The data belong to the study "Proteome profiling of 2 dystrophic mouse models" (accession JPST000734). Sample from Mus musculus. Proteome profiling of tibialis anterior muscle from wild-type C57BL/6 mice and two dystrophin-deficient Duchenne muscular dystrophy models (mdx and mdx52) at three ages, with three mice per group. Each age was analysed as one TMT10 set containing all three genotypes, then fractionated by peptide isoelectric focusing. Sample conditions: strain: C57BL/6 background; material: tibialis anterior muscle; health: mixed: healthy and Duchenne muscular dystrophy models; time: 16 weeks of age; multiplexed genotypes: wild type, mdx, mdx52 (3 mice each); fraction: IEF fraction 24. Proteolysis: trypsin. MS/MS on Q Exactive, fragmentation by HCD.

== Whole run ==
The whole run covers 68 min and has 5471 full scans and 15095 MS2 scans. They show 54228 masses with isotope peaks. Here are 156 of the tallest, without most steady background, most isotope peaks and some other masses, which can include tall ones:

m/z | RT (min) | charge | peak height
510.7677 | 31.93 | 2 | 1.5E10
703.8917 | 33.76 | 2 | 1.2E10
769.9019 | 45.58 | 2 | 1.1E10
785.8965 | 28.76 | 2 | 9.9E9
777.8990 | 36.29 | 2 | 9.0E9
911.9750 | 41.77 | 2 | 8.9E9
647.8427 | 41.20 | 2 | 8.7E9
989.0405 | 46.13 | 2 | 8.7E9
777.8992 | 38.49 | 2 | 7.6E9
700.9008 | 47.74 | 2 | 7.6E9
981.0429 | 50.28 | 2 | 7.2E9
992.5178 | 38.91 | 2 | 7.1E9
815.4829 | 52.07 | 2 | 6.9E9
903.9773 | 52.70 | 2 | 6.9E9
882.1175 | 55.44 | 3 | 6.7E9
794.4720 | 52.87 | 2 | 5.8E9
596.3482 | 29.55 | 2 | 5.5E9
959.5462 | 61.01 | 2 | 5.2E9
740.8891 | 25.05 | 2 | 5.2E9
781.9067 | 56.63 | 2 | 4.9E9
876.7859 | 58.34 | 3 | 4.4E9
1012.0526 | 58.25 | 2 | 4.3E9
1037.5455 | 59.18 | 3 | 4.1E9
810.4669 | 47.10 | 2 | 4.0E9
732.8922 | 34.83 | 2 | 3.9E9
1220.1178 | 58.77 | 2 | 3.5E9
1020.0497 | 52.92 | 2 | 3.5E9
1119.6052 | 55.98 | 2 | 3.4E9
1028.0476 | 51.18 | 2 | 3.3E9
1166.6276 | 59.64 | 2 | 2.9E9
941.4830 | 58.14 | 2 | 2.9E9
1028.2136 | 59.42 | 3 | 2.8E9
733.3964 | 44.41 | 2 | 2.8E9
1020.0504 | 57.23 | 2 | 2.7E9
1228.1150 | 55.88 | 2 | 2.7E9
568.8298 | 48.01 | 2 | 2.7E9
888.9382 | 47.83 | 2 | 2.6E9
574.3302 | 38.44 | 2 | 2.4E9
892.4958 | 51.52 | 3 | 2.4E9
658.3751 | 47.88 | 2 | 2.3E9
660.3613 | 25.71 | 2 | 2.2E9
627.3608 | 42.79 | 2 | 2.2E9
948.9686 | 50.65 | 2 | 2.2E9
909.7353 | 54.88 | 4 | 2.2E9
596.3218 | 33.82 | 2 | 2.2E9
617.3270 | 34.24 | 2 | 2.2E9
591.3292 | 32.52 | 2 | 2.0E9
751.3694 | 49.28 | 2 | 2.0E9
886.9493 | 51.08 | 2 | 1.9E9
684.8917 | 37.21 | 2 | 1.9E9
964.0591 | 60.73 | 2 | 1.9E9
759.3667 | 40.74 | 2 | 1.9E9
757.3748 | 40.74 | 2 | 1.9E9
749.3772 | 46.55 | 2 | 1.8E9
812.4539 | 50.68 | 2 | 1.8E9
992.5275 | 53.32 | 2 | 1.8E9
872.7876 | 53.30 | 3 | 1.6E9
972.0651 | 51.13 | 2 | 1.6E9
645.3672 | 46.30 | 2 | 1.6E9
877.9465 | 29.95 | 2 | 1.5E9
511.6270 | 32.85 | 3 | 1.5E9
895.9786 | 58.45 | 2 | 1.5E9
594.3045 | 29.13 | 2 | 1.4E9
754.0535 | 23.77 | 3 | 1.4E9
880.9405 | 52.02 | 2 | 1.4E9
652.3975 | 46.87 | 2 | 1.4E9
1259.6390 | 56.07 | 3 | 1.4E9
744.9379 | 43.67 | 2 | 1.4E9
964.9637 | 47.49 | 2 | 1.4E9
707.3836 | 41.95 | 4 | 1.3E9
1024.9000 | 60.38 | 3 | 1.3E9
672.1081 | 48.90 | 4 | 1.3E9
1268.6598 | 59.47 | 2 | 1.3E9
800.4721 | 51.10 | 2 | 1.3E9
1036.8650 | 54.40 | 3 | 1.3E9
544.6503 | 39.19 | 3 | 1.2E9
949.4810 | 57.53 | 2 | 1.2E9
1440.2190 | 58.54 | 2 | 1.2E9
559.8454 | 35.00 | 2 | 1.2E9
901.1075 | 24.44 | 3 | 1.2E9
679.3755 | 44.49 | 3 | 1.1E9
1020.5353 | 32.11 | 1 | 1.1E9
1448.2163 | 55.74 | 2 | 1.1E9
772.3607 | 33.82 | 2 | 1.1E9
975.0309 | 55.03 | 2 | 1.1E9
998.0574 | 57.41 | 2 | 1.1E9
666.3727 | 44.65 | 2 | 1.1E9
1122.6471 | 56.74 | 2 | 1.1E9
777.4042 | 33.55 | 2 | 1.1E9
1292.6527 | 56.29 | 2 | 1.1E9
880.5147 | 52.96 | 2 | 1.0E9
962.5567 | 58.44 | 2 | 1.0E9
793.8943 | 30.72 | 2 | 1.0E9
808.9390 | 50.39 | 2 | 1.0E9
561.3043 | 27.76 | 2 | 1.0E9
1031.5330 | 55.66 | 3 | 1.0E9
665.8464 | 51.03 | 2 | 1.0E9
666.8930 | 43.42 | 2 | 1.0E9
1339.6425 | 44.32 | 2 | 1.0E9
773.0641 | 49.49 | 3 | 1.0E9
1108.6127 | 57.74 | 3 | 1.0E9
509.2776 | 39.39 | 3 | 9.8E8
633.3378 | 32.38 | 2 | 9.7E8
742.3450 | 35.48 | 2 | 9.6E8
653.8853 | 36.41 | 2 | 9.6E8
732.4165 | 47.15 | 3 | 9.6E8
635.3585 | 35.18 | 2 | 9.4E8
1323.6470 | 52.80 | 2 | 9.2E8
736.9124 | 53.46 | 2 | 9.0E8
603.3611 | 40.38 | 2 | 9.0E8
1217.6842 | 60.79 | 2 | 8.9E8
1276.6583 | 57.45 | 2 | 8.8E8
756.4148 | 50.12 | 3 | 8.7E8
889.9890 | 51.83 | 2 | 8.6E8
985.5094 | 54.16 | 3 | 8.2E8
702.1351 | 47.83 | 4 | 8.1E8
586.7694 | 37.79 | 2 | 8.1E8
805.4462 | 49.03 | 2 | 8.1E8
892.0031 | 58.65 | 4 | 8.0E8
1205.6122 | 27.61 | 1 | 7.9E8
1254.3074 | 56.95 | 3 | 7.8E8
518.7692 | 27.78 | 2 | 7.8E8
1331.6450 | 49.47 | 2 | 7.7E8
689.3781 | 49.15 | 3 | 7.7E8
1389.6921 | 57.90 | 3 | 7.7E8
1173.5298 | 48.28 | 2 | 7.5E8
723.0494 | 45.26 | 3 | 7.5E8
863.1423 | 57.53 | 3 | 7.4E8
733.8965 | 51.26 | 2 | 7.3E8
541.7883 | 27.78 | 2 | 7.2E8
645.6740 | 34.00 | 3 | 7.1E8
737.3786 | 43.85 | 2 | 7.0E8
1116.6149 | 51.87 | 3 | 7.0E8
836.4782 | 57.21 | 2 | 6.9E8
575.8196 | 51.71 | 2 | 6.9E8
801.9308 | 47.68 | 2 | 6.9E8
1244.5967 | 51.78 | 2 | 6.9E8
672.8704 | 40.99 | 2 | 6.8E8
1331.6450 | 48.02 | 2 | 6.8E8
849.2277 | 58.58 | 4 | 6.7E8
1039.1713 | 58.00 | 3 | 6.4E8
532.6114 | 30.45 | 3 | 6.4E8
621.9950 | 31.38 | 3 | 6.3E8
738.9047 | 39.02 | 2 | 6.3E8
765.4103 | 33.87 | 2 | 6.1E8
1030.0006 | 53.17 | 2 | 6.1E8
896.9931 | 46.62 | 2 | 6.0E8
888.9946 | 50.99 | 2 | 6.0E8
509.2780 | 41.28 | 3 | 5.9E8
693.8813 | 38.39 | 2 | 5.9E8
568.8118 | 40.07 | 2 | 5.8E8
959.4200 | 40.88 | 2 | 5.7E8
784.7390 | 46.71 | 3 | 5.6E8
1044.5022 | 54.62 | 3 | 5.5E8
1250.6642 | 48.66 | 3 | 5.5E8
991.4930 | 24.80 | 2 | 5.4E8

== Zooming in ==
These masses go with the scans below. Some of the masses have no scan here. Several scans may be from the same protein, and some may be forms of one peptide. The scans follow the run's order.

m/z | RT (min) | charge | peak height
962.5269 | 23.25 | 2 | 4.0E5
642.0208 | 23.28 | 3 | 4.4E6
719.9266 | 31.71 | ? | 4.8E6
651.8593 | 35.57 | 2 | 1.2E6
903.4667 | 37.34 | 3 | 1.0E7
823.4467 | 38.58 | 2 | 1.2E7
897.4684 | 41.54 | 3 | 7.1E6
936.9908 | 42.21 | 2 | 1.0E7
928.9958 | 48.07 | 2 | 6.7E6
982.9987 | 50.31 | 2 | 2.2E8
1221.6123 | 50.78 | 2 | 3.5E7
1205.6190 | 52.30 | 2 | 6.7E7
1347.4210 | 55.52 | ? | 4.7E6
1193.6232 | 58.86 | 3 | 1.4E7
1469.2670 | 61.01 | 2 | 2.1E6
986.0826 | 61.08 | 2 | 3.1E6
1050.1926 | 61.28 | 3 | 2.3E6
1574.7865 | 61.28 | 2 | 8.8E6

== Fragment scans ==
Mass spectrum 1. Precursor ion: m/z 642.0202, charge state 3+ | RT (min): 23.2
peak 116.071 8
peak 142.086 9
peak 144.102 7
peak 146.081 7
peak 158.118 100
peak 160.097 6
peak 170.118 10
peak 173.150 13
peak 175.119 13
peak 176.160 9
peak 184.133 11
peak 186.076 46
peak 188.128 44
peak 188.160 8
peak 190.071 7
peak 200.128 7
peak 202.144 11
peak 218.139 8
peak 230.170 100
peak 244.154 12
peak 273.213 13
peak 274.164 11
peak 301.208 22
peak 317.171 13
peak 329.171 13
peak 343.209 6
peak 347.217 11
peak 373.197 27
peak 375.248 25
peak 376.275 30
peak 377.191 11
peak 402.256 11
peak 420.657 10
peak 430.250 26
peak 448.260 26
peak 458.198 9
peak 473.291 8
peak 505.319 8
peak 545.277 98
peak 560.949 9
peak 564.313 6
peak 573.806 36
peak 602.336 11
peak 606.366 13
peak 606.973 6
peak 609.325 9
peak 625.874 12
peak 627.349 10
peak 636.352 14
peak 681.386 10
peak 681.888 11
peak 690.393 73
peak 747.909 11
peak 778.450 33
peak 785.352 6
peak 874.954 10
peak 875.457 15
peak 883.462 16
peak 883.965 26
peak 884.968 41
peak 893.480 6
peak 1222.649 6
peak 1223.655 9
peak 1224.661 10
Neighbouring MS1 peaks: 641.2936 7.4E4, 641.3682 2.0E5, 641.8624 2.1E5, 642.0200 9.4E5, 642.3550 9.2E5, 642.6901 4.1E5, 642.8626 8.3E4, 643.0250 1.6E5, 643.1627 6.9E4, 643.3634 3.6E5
Proposed peptides:
  [TMT6plex]-AEN[Deamidated]EK[TMT6plex]DATTEK[TMT6plex] | 99%
Source protein: Ryanodine receptor 1 (Ryr1, E9PZQ0)
Explained peaks:
- tag ion, 230.17
- y(2)-H2O 2+, 244.15
- a(1), 273.21
- b(1), 301.21
- y(1), 376.28
- a(2), 402.26
- b(2), 430.25
- y(2), 505.32
- b(3), 545.28
- b(6) 2+, 573.81
- internal N[Deamidated]EK[TMT6plex], 602.34
- y(3), 606.37
- b(7) 2+, 609.33
- y(7) 2+, 625.87
- prec-NH3 3+, 636.35
- y(8)-H2O 2+, 681.39
- y(8)-H2O 2+ 13C, 681.89
- y(8) 2+, 690.39
- y(9) 2+, 747.91
- y(5), 778.45
- y(6), 893.48

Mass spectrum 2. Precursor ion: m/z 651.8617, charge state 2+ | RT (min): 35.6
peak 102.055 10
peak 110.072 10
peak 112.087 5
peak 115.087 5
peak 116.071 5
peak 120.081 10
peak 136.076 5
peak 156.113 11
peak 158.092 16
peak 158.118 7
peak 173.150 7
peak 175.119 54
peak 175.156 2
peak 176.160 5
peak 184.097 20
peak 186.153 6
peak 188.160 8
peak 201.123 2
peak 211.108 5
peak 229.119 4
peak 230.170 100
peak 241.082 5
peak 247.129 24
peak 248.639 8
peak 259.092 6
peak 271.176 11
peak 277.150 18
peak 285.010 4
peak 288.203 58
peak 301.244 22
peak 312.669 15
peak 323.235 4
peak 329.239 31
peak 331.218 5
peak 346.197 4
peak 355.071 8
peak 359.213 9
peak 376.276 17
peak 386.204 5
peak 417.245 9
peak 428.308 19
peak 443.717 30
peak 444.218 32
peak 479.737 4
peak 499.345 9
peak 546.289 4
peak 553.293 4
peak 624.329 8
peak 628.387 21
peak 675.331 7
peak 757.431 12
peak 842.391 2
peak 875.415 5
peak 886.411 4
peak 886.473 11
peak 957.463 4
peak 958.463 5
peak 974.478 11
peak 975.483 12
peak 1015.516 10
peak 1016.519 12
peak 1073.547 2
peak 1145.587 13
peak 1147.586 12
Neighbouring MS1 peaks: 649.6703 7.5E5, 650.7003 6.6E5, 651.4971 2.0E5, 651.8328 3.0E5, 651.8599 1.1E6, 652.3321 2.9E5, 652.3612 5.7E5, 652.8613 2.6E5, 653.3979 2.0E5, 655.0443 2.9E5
Proposed peptides:
  [TMT6plex]-VVAEEEQ[Deamidated]LR | 99%
Source protein: Ryanodine receptor 1 (Ryr1, E9PZQ0)
Explained peaks:
- E immonium, 102.06
- R-NH3 immonium, 112.09
- y(1)-NH3, 158.09
- y(1), 175.12
- tag ion, 230.17
- y(2)-NH3, 271.18
- y(2), 288.20
- a(1), 301.24
- b(1), 329.24
- y(3), 417.25
- b(2), 428.31
- b(3), 499.35
- y(4), 546.29
- b(4), 628.39
- y(5), 675.33
- b(5), 757.43
- y(7), 875.42
- b(6), 886.47
- y(8), 974.48
- y(8) 13C, 975.48
- b(7), 1015.52
- b(7) 13C, 1016.52

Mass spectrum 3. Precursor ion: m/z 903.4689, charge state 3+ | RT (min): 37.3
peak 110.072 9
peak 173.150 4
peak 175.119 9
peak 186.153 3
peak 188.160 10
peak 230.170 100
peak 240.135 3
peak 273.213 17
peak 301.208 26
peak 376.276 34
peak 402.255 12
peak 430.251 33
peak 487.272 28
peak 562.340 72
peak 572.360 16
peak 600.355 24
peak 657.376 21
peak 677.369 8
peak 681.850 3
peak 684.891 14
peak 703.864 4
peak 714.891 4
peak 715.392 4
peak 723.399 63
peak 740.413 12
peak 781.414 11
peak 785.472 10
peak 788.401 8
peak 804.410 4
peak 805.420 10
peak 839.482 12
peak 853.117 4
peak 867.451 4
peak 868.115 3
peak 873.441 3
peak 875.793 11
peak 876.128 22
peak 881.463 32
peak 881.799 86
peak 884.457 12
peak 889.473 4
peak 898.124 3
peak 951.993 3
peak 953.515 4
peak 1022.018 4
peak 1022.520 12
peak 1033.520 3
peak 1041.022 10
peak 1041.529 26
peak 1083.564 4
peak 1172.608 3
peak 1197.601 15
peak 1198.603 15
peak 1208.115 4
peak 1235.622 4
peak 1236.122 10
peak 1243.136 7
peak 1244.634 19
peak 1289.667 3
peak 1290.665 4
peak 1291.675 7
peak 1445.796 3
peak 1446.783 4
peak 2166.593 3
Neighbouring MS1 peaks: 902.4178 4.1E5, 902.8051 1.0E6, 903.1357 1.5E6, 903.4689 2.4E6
Proposed peptides:
  [TMT6plex]-AEGLGM[Oxidation]VNEDGTVINRQN[Deamidated]GEK[TMT6plex] selected as M+2 | 80%
Source protein: Ryanodine receptor 1 (Ryr1, E9PZQ0), if the peptide is right
Explained peaks:
- tag ion, 230.17
- a(1), 273.21
- b(1), 301.21
- y(1), 376.28
- a(2), 402.26
- b(2), 430.25
- b(3), 487.27
- y(3), 562.34
- a(4), 572.36
- b(4), 600.36
- b(5), 657.38
- y(4), 677.37
- y(11)-NH3 2+, 714.89
- y(11)-NH3 2+ 13C, 715.39
- y(11) 2+, 723.40
- b(6)-CH4SO, 740.41
- y(5)-NH3, 788.40
- b(6), 804.41
- y(5), 805.42
- b(7)-CH4SO, 839.48
- prec-CH4SO 3+, 881.46
- prec-CH4SO 3+ 13C, 881.80
- y(15) 2+, 951.99
- b(10)-CH4SO, 1197.60
- b(10)-CH4SO 13C, 1198.60
- y(11), 1445.80

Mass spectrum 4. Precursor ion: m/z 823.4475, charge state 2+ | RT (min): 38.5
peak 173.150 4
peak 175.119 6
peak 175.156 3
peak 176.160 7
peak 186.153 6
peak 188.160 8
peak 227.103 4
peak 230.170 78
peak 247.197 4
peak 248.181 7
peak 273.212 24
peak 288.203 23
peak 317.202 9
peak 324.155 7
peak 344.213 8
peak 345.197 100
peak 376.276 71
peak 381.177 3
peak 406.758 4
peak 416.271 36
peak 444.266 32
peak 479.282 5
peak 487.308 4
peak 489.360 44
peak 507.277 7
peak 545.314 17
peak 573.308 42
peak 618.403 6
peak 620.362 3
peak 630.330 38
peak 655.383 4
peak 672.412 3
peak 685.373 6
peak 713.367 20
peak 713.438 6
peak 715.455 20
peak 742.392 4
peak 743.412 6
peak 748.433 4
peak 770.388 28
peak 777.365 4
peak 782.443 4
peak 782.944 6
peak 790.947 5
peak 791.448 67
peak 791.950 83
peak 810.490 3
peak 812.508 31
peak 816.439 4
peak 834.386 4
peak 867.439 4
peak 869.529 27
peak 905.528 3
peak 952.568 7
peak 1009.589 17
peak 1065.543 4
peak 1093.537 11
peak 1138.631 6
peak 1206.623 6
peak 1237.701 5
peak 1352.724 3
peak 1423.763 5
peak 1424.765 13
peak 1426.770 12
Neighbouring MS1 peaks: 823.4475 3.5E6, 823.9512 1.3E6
Proposed peptides:
  [TMT6plex]-DVEGM[Oxidation]GPPEIK[TMT6plex] | 99%
Source protein: Ryanodine receptor 1 (Ryr1, E9PZQ0)
Explained peaks:
- internal PE, 227.10
- tag ion, 230.17
- a(1), 317.20
- internal PPE, 324.16
- b(1), 345.20
- y(1), 376.28
- internal GPPE, 381.18
- y(5) 2+, 406.76
- a(2), 416.27
- b(2), 444.27
- y(2), 489.36
- a(3), 545.31
- b(3), 573.31
- y(3), 618.40
- b(4), 630.33
- b(5)-CH4SO, 713.37
- y(4), 715.46
- b(6)-CH4SO, 770.39
- b(5), 777.37
- prec-CH4SO 2+, 791.45
- prec-CH4SO 2+ 13C, 791.95
- y(5), 812.51
- b(6), 834.39
- b(7)-CH4SO, 867.44
- y(6), 869.53
- y(7)-CH4SO, 952.57
- y(8)-CH4SO, 1009.59
- b(9)-CH4SO, 1093.54
- y(9)-CH4SO, 1138.63
- b(10)-CH4SO, 1206.62
- y(10)-CH4SO, 1237.70

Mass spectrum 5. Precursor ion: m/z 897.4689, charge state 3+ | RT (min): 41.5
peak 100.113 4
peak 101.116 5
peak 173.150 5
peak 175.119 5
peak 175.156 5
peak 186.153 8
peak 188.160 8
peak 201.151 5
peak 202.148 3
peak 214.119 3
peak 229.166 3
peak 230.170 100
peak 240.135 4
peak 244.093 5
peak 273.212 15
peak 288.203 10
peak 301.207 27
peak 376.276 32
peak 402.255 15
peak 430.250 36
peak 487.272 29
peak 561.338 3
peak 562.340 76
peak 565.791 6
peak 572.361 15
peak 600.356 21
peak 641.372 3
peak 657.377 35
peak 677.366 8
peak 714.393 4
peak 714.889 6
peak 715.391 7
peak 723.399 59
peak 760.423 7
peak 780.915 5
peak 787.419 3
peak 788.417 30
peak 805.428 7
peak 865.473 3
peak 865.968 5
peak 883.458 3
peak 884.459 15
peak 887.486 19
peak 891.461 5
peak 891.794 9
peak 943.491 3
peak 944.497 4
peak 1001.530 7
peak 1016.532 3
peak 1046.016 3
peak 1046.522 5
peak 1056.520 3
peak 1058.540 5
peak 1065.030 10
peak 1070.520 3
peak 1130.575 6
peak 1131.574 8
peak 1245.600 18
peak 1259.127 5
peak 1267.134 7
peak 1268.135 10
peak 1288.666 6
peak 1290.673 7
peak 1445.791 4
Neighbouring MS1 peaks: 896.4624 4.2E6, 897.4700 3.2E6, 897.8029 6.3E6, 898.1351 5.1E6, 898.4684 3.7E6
Proposed peptides:
  [TMT6plex]-AEGLGMVNEDGTVINRQN[Deamidated]GEK[TMT6plex] | 99%
Source protein: Ryanodine receptor 1 (Ryr1, E9PZQ0)
Explained peaks:
- internal VN, 214.12
- tag ion, 230.17
- internal NE, 244.09
- a(1), 273.21
- b(1), 301.21
- y(1), 376.28
- a(2), 402.26
- b(2), 430.25
- b(3), 487.27
- y(3), 562.34
- a(4), 572.36
- b(4), 600.36
- b(5), 657.38
- y(4), 677.37
- y(11)-H2O 2+, 714.39
- y(11)-NH3 2+, 714.89
- y(11)-NH3 2+ 13C, 715.39
- y(11) 2+, 723.40
- a(6), 760.42
- y(12) 2+, 780.92
- y(5)-H2O, 787.42
- b(6), 788.42
- y(5), 805.43
- b(7), 887.49
- prec-H2O 3+, 891.46
- prec-NH3 3+, 891.79
- b(16) 2+, 943.49
- y(6)-NH3, 944.50
- b(8), 1001.53
- y(17) 2+, 1046.02
- y(17) 2+ 13C, 1046.52
- b(18)-NH3 2+, 1056.52
- y(7)-NH3, 1058.54
- b(18) 2+, 1065.03
- b(9), 1130.58
- b(9) 13C, 1131.57
- b(10), 1245.60
- y(11), 1445.79

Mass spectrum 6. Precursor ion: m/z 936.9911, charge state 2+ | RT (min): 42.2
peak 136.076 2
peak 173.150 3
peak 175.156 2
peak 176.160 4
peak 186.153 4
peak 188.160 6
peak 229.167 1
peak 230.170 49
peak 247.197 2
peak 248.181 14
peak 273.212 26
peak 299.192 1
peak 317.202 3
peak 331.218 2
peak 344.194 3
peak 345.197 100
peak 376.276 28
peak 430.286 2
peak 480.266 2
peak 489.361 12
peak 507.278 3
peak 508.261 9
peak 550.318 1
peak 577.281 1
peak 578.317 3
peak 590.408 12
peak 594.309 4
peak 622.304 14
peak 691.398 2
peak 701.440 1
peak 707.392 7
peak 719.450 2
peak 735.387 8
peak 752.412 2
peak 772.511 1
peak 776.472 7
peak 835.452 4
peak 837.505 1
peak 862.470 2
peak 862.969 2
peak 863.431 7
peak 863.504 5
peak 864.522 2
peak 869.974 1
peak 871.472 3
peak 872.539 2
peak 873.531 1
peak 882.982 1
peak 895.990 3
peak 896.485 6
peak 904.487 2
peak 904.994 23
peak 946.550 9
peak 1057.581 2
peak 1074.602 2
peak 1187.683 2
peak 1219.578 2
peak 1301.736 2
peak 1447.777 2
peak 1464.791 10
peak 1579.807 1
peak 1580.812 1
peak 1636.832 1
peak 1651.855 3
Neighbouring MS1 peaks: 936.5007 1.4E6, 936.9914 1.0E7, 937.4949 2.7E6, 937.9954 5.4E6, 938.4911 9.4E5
Proposed peptides:
  [TMT6plex]-N[Deamidated]YNLQM[Oxidation]SGETLK[TMT6plex] | 99%
Source protein: Ryanodine receptor 1 (Ryr1, E9PZQ0)
Explained peaks:
- Y immonium, 136.08
- tag ion, 230.17
- a(1), 317.20
- b(1), 345.20
- y(1), 376.28
- a(2), 480.27
- y(2), 489.36
- b(2), 508.26
- y(3), 590.41
- a(3), 594.31
- b(3), 622.30
- y(4)-H2O, 701.44
- a(4), 707.39
- y(4), 719.45
- b(4), 735.39
- y(5), 776.47
- y(6), 863.50
- prec-CH4SO 2+, 904.99
- y(8)-CH4SO, 1074.60
- y(9)-CH4SO, 1187.68
- b(9)-CH4SO, 1219.58
- y(11)-CH4SO, 1464.79

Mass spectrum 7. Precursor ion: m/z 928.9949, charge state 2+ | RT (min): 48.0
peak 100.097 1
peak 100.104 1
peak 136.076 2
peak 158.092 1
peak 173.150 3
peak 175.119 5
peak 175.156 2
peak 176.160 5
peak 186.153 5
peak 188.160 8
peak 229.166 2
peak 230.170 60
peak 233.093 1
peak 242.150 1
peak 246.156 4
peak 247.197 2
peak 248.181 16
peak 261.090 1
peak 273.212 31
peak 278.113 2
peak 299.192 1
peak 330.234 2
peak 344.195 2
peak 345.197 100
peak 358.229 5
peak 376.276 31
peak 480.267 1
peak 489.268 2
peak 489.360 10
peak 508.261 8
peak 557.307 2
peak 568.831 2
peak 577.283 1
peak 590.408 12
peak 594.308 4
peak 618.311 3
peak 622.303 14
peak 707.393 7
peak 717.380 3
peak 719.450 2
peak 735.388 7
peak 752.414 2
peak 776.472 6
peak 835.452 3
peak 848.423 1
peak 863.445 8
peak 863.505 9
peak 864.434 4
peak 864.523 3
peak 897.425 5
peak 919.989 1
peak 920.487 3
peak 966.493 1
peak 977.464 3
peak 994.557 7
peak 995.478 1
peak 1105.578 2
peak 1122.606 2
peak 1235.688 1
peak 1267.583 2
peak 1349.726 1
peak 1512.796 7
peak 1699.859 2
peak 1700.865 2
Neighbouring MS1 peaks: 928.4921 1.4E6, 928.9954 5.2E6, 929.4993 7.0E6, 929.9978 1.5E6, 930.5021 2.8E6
Relative to scan 6, the neutral mass is about 15.99 Da lighter. Shared peaks include scan 6's b(3), b(4), y(1), y(2), y(3), y(4), y(5) and y(6).
Proposed peptides:
  [TMT6plex]-N[Deamidated]YNLQMSGETLK[TMT6plex] | 99%
Source protein: Ryanodine receptor 1 (Ryr1, E9PZQ0)
Explained peaks:
- Y immonium, 136.08
- tag ion, 230.17
- internal LQ, 242.15
- internal YN, 278.11
- b(1), 345.20
- y(1), 376.28
- a(2), 480.27
- y(2), 489.36
- b(2), 508.26
- y(3), 590.41
- a(3), 594.31
- b(3), 622.30
- a(4), 707.39
- b(4)-H2O, 717.38
- y(4), 719.45
- b(4), 735.39
- y(5), 776.47
- a(5), 835.45
- b(5), 863.45
- y(6), 863.51
- prec-H2O 2+, 919.99
- prec-NH3 2+, 920.49
- b(6)-NH3, 977.46
- y(8)-NH3, 1105.58
- y(8), 1122.61
- y(9), 1235.69
- b(9), 1267.58
- y(10), 1349.73
- y(11), 1512.80

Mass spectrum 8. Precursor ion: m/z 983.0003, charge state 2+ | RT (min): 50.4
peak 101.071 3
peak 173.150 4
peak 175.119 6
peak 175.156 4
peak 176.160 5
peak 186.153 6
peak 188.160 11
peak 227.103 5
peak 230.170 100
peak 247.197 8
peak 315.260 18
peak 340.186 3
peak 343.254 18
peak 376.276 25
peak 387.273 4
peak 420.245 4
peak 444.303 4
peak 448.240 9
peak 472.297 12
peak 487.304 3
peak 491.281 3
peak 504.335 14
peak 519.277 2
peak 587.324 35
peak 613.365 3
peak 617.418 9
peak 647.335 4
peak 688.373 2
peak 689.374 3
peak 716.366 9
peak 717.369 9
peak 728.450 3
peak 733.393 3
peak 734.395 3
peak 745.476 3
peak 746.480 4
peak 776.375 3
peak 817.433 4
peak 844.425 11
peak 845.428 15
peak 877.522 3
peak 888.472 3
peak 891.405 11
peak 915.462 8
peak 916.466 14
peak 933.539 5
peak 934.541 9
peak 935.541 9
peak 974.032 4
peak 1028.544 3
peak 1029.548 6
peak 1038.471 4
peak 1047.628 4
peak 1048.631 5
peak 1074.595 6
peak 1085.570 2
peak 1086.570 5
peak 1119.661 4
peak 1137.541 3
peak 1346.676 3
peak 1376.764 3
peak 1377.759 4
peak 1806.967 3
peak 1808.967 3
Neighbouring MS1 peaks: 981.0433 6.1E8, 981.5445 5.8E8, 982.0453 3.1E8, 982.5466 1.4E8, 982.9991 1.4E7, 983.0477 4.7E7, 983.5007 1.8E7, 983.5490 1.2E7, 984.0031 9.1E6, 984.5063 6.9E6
Proposed peptides:
  [TMT6plex]-W[Dioxidation]AQEDFVQSPELVR | 40%
Source protein: Ryanodine receptor 1 (Ryr1, E9PZQ0), if the peptide is right
Explained peaks:
- Q immonium, 101.07
- y(1), 175.12
- tag ion, 230.17
- y(3), 387.27
- a(1), 420.25
- b(1), 448.24
- a(2), 491.28
- b(2), 519.28
- y(5), 613.37
- b(3), 647.34
- b(4), 776.38
- b(5), 891.41
- b(6), 1038.47
- y(9), 1074.60
- b(7), 1137.54

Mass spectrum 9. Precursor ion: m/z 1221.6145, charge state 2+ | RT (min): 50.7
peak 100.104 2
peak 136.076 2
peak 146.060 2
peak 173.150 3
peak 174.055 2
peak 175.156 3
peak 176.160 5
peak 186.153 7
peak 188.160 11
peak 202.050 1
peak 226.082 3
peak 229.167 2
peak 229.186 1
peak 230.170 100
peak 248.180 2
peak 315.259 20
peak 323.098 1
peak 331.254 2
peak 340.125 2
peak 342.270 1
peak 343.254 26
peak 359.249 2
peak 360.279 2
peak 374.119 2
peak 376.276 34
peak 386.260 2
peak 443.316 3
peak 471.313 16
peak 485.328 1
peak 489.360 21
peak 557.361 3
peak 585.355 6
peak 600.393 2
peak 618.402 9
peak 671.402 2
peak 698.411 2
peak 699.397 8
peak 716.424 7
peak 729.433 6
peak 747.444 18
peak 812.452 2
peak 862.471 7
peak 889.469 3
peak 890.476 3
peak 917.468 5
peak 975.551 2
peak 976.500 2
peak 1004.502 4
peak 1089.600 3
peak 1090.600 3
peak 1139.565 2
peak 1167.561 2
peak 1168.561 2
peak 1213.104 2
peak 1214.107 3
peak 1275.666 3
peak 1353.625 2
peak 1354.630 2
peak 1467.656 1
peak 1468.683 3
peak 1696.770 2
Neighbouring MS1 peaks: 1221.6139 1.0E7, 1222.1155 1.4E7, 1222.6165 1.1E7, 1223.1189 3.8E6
Proposed peptides:
  [TMT6plex]-IQNNW[Dioxidation]SYGENIDEELK[TMT6plex] | 90%
Source protein: Ryanodine receptor 1 (Ryr1, E9PZQ0)
Explained peaks:
- Y immonium, 136.08
- tag ion, 230.17
- a(1), 315.26
- b(1), 343.25
- y(1)-NH3, 359.25
- internal DEE, 374.12
- y(1), 376.28
- a(2), 443.32
- b(2), 471.31
- y(2), 489.36
- a(3), 557.36
- b(3), 585.36
- y(3)-H2O, 600.39
- y(3), 618.40
- a(4), 671.40
- b(4), 699.40
- y(4)-H2O, 729.43
- y(4), 747.44
- y(5), 862.47
- a(5), 889.47
- a(5) 13C, 890.48
- b(5), 917.47
- y(6), 975.55
- a(6), 976.50
- b(6), 1004.50
- y(7), 1089.60
- y(7) 13C, 1090.60
- a(7), 1139.57
- b(7), 1167.56
- b(7) 13C, 1168.56
- prec-NH3 2+, 1213.10
- y(9), 1275.67
- b(9), 1353.63
- b(9) 13C, 1354.63
- b(10), 1467.66

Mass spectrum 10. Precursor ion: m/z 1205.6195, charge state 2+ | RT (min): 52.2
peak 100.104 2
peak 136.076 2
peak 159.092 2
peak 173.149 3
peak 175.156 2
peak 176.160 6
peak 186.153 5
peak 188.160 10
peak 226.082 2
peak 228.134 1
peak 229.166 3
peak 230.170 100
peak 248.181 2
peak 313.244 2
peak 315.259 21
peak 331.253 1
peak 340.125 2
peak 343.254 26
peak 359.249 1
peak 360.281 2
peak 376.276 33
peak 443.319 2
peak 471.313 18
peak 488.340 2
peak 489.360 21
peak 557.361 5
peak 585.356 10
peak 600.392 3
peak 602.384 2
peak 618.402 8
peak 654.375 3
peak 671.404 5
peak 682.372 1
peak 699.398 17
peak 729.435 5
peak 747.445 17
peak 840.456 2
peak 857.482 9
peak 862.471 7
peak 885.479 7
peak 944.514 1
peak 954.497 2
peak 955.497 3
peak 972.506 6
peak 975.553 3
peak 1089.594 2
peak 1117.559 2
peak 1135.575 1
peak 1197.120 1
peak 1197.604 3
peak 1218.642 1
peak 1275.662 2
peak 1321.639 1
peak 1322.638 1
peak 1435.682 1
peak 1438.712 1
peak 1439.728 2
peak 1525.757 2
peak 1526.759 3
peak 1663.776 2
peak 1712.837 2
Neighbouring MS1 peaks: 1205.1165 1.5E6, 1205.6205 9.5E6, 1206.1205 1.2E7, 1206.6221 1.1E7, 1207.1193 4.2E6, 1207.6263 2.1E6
Relative to scan 9, this peptide measures about 31.99 Da lighter. The peaks in common include scan 9's y(1), y(2), y(3), y(4), y(5), y(6), y(7) and y(9). Shifted by that mass: that scan's b(5) to 885.48, b(6) to 972.51, b(7) to 1135.58, b(9) to 1321.64, b(10) to 1435.68.
Proposed peptides:
  [TMT6plex]-IQNNWSYGENIDEELK[TMT6plex] | 99%
Source protein: Ryanodine receptor 1 (Ryr1, E9PZQ0)
Explained peaks:
- Y immonium, 136.08
- W immonium, 159.09
- internal NI, 228.13
- tag ion, 230.17
- a(1), 315.26
- b(1), 343.25
- y(1)-NH3, 359.25
- y(1), 376.28
- a(2), 443.32
- b(2), 471.31
- y(2), 489.36
- a(3), 557.36
- b(3), 585.36
- y(3)-H2O, 600.39
- y(3), 618.40
- a(4), 671.40
- b(4)-NH3, 682.37
- b(4), 699.40
- y(4)-H2O, 729.44
- y(4), 747.45
- a(5), 857.48
- y(5), 862.47
- b(5), 885.48
- a(6), 944.51
- b(6)-H2O, 954.50
- b(6), 972.51
- y(6), 975.55
- y(7), 1089.59
- b(7)-H2O, 1117.56
- b(7), 1135.58
- y(8), 1218.64
- y(9), 1275.66
- b(9), 1321.64
- b(9) 13C, 1322.64
- b(10), 1435.68
- y(11), 1525.76
- y(11) 13C, 1526.76

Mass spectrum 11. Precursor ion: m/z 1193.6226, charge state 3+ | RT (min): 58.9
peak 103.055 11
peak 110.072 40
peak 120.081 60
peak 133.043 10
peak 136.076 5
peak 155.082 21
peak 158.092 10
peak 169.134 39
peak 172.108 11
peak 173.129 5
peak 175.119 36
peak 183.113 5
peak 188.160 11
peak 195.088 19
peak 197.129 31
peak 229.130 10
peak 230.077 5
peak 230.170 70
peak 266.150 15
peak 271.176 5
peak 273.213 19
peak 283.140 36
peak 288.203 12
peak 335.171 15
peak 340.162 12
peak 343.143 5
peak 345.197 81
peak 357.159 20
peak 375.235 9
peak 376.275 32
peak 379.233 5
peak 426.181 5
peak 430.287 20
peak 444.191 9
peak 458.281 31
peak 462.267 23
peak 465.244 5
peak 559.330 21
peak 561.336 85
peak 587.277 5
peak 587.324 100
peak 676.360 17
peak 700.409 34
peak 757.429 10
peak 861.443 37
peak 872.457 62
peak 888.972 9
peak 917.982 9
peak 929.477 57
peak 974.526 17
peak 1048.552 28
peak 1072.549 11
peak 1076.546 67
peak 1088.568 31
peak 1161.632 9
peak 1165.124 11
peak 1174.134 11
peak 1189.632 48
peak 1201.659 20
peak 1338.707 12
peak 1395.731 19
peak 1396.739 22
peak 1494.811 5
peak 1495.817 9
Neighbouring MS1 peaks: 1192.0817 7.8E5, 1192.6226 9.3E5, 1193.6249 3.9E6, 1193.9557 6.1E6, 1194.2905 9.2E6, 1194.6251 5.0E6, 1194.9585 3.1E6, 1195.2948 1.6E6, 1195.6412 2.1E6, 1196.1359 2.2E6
Proposed peptides:
  [TMT6plex]-DIEIGDGFLPVC[Carbamidomethyl]SLGPGQVGHLNLGQDVSSLR | 99%
Source protein: Ryanodine receptor 1 (Ryr1, E9PZQ0)
Explained peaks:
- H immonium, 110.07
- F immonium, 120.08
- C(cam) immonium, 133.04
- internal GP, 155.08
- y(1)-NH3, 158.09
- internal PV-CO, 169.13
- y(1), 175.12
- internal GH, 195.09
- internal PV, 197.13
- internal GDG, 230.08
- tag ion, 230.17
- y(2)-NH3, 271.18
- internal PGQ, 283.14
- y(2), 288.20
- internal GPGQ, 340.16
- b(1), 345.20
- internal PVC[Carbamidomethyl], 357.16
- y(3), 375.24
- a(2), 430.29
- internal PVC[Carbamidomethyl]S, 444.19
- b(2), 458.28
- y(4), 462.27
- a(3), 559.33
- y(5), 561.34
- b(3), 587.32
- y(6), 676.36
- b(4), 700.41
- b(5), 757.43
- y(8), 861.44
- b(6), 872.46
- y(17) 2+, 888.97
- b(7), 929.48
- y(9), 974.53
- a(8), 1048.55
- b(8), 1076.55
- y(10), 1088.57
- a(9), 1161.63
- b(9), 1189.63
- y(11), 1201.66
- y(12), 1338.71
- y(13), 1395.73
- y(13) 13C, 1396.74
- y(14), 1494.81
- y(14) 13C, 1495.82

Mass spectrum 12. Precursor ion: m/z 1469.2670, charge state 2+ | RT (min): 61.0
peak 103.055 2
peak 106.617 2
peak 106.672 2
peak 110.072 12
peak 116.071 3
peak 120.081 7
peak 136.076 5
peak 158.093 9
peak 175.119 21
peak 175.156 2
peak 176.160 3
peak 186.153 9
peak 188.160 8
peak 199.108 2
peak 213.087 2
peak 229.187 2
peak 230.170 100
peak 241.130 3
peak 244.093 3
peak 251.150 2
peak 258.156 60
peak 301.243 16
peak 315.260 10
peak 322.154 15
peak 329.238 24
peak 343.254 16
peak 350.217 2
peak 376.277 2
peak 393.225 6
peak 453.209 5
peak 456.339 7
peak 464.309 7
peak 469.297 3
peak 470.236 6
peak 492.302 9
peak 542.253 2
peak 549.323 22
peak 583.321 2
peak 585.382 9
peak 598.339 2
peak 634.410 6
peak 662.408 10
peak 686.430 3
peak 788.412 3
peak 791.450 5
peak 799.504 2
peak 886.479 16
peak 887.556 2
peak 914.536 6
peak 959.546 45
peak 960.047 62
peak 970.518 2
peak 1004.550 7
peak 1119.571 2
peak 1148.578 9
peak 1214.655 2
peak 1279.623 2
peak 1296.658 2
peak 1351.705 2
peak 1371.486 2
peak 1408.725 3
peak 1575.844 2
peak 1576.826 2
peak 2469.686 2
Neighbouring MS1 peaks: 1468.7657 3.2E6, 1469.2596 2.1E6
Proposed peptides:
  [TMT6plex]-VYGIENQDFLLHVLDVGFLPDM[Oxidation]R selected as M+2 | 90%
Source protein: Ryanodine receptor 1 (Ryr1, E9PZQ0)
Explained peaks:
- H immonium, 110.07
- F immonium, 120.08
- Y immonium, 136.08
- y(1)-NH3, 158.09
- y(1), 175.12
- tag ion, 230.17
- y(2)-CH4SO, 258.16
- a(1), 301.24
- y(2), 322.15
- b(1), 329.24
- internal LHV, 350.22
- a(2), 464.31
- y(4)-CH4SO, 470.24
- b(2), 492.30
- b(3), 549.32
- y(5)-CH4SO, 583.32
- a(4), 634.41
- b(4), 662.41
- b(5), 791.45
- y(8)-CH4SO, 886.48
- b(8), 1148.58
- b(10), 1408.73

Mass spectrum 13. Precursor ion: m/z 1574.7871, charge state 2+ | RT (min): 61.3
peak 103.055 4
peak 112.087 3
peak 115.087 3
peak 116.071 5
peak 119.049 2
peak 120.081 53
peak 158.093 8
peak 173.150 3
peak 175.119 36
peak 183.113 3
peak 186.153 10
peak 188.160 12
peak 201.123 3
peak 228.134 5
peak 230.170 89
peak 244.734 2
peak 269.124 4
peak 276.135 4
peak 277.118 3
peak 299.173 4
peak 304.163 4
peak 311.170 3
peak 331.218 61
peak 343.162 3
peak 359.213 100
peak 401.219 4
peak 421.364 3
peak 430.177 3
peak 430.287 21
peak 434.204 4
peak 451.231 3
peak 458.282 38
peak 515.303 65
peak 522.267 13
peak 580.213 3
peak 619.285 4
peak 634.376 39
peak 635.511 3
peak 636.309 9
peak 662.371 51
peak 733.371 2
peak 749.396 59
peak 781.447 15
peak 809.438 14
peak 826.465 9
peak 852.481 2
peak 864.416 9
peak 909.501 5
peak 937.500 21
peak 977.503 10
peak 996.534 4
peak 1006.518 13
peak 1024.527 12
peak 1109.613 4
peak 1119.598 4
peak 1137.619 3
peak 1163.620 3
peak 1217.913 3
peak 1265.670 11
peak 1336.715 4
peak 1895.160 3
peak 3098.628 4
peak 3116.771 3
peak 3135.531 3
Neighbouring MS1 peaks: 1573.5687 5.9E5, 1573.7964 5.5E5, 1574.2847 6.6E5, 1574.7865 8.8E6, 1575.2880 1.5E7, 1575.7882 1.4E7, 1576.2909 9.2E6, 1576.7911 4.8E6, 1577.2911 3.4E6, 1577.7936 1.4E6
Proposed peptides:
  [TMT6plex]-EVGFFQSIQALM[Oxidation]QTC[Carbamidomethyl]SVLDLNAFER | 99%
Source protein: Ryanodine receptor 1 (Ryr1, E9PZQ0)
Explained peaks:
- R-NH3 immonium, 112.09
- F immonium, 120.08
- y(1)-NH3, 158.09
- y(1), 175.12
- internal SI-H2O, 183.11
- internal SI, 201.12
- internal LN, 228.13
- tag ion, 230.17
- internal FQ, 276.14
- internal FE, 277.12
- internal LNA, 299.17
- y(2), 304.16
- a(1), 331.22
- internal DLN, 343.16
- b(1), 359.21
- a(2), 430.29
- y(3)-NH3, 434.20
- y(3), 451.23
- b(2), 458.28
- b(3), 515.30
- y(4), 522.27
- y(5)-NH3, 619.29
- a(4), 634.38
- y(5), 636.31
- b(4), 662.37
- y(6), 749.40
- a(5), 781.45
- b(5), 809.44
- y(7), 864.42
- a(6), 909.50
- b(6), 937.50
- y(8), 977.50
- a(7), 996.53
- b(7)-H2O, 1006.52
- b(7), 1024.53
- a(8), 1109.61
- b(8)-H2O, 1119.60
- b(8), 1137.62
- y(10), 1163.62
- b(9), 1265.67
- b(10), 1336.72

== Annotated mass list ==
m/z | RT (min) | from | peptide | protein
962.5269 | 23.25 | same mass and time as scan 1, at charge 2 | [TMT6plex]-AEN[Deamidated]EK[TMT6plex]DATTEK[TMT6plex] | Ryr1
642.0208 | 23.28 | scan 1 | [TMT6plex]-AEN[Deamidated]EK[TMT6plex]DATTEK[TMT6plex] | Ryr1
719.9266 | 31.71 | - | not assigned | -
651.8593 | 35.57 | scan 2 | [TMT6plex]-VVAEEEQ[Deamidated]LR | Ryr1
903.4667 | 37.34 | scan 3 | [TMT6plex]-AEGLGM[Oxidation]VNEDGTVINRQN[Deamidated]GEK[TMT6plex] selected as M+2 (uncertain) | Ryr1, if the peptide is right
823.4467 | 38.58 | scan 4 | [TMT6plex]-DVEGM[Oxidation]GPPEIK[TMT6plex] | Ryr1
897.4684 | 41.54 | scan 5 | [TMT6plex]-AEGLGMVNEDGTVINRQN[Deamidated]GEK[TMT6plex] | Ryr1
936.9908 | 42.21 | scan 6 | [TMT6plex]-N[Deamidated]YNLQM[Oxidation]SGETLK[TMT6plex] | Ryr1
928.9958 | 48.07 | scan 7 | [TMT6plex]-N[Deamidated]YNLQMSGETLK[TMT6plex] | Ryr1
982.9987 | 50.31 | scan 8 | [TMT6plex]-W[Dioxidation]AQEDFVQSPELVR (only a guess) | Ryr1, if the peptide is right
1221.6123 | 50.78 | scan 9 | [TMT6plex]-IQNNW[Dioxidation]SYGENIDEELK[TMT6plex] | Ryr1
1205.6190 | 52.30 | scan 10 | [TMT6plex]-IQNNWSYGENIDEELK[TMT6plex] | Ryr1
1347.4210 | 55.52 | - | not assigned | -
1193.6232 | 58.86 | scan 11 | [TMT6plex]-DIEIGDGFLPVC[Carbamidomethyl]SLGPGQVGHLNLGQDVSSLR | Ryr1
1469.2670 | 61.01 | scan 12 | [TMT6plex]-VYGIENQDFLLHVLDVGFLPDM[Oxidation]R selected as M+2 | Ryr1
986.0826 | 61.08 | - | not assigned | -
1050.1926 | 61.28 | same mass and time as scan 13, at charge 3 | [TMT6plex]-EVGFFQSIQALM[Oxidation]QTC[Carbamidomethyl]SVLDLNAFER | Ryr1
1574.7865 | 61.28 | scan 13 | [TMT6plex]-EVGFFQSIQALM[Oxidation]QTC[Carbamidomethyl]SVLDLNAFER | Ryr1

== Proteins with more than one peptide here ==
- Scans 1, 2, 4, 5, 6, 7, 9, 10, 11, 12 and 13: 9 peptides of Ryanodine receptor 1 (Ryr1, E9PZQ0). These scans cover residues 331-341, 920-931, 1182-1213, 1374-1384, 2510-2532, 2772-2787, 3373-3381, 3828-3852 and 3856-3876 of its 5035 residues. Scans 3 and 8 may belong here too.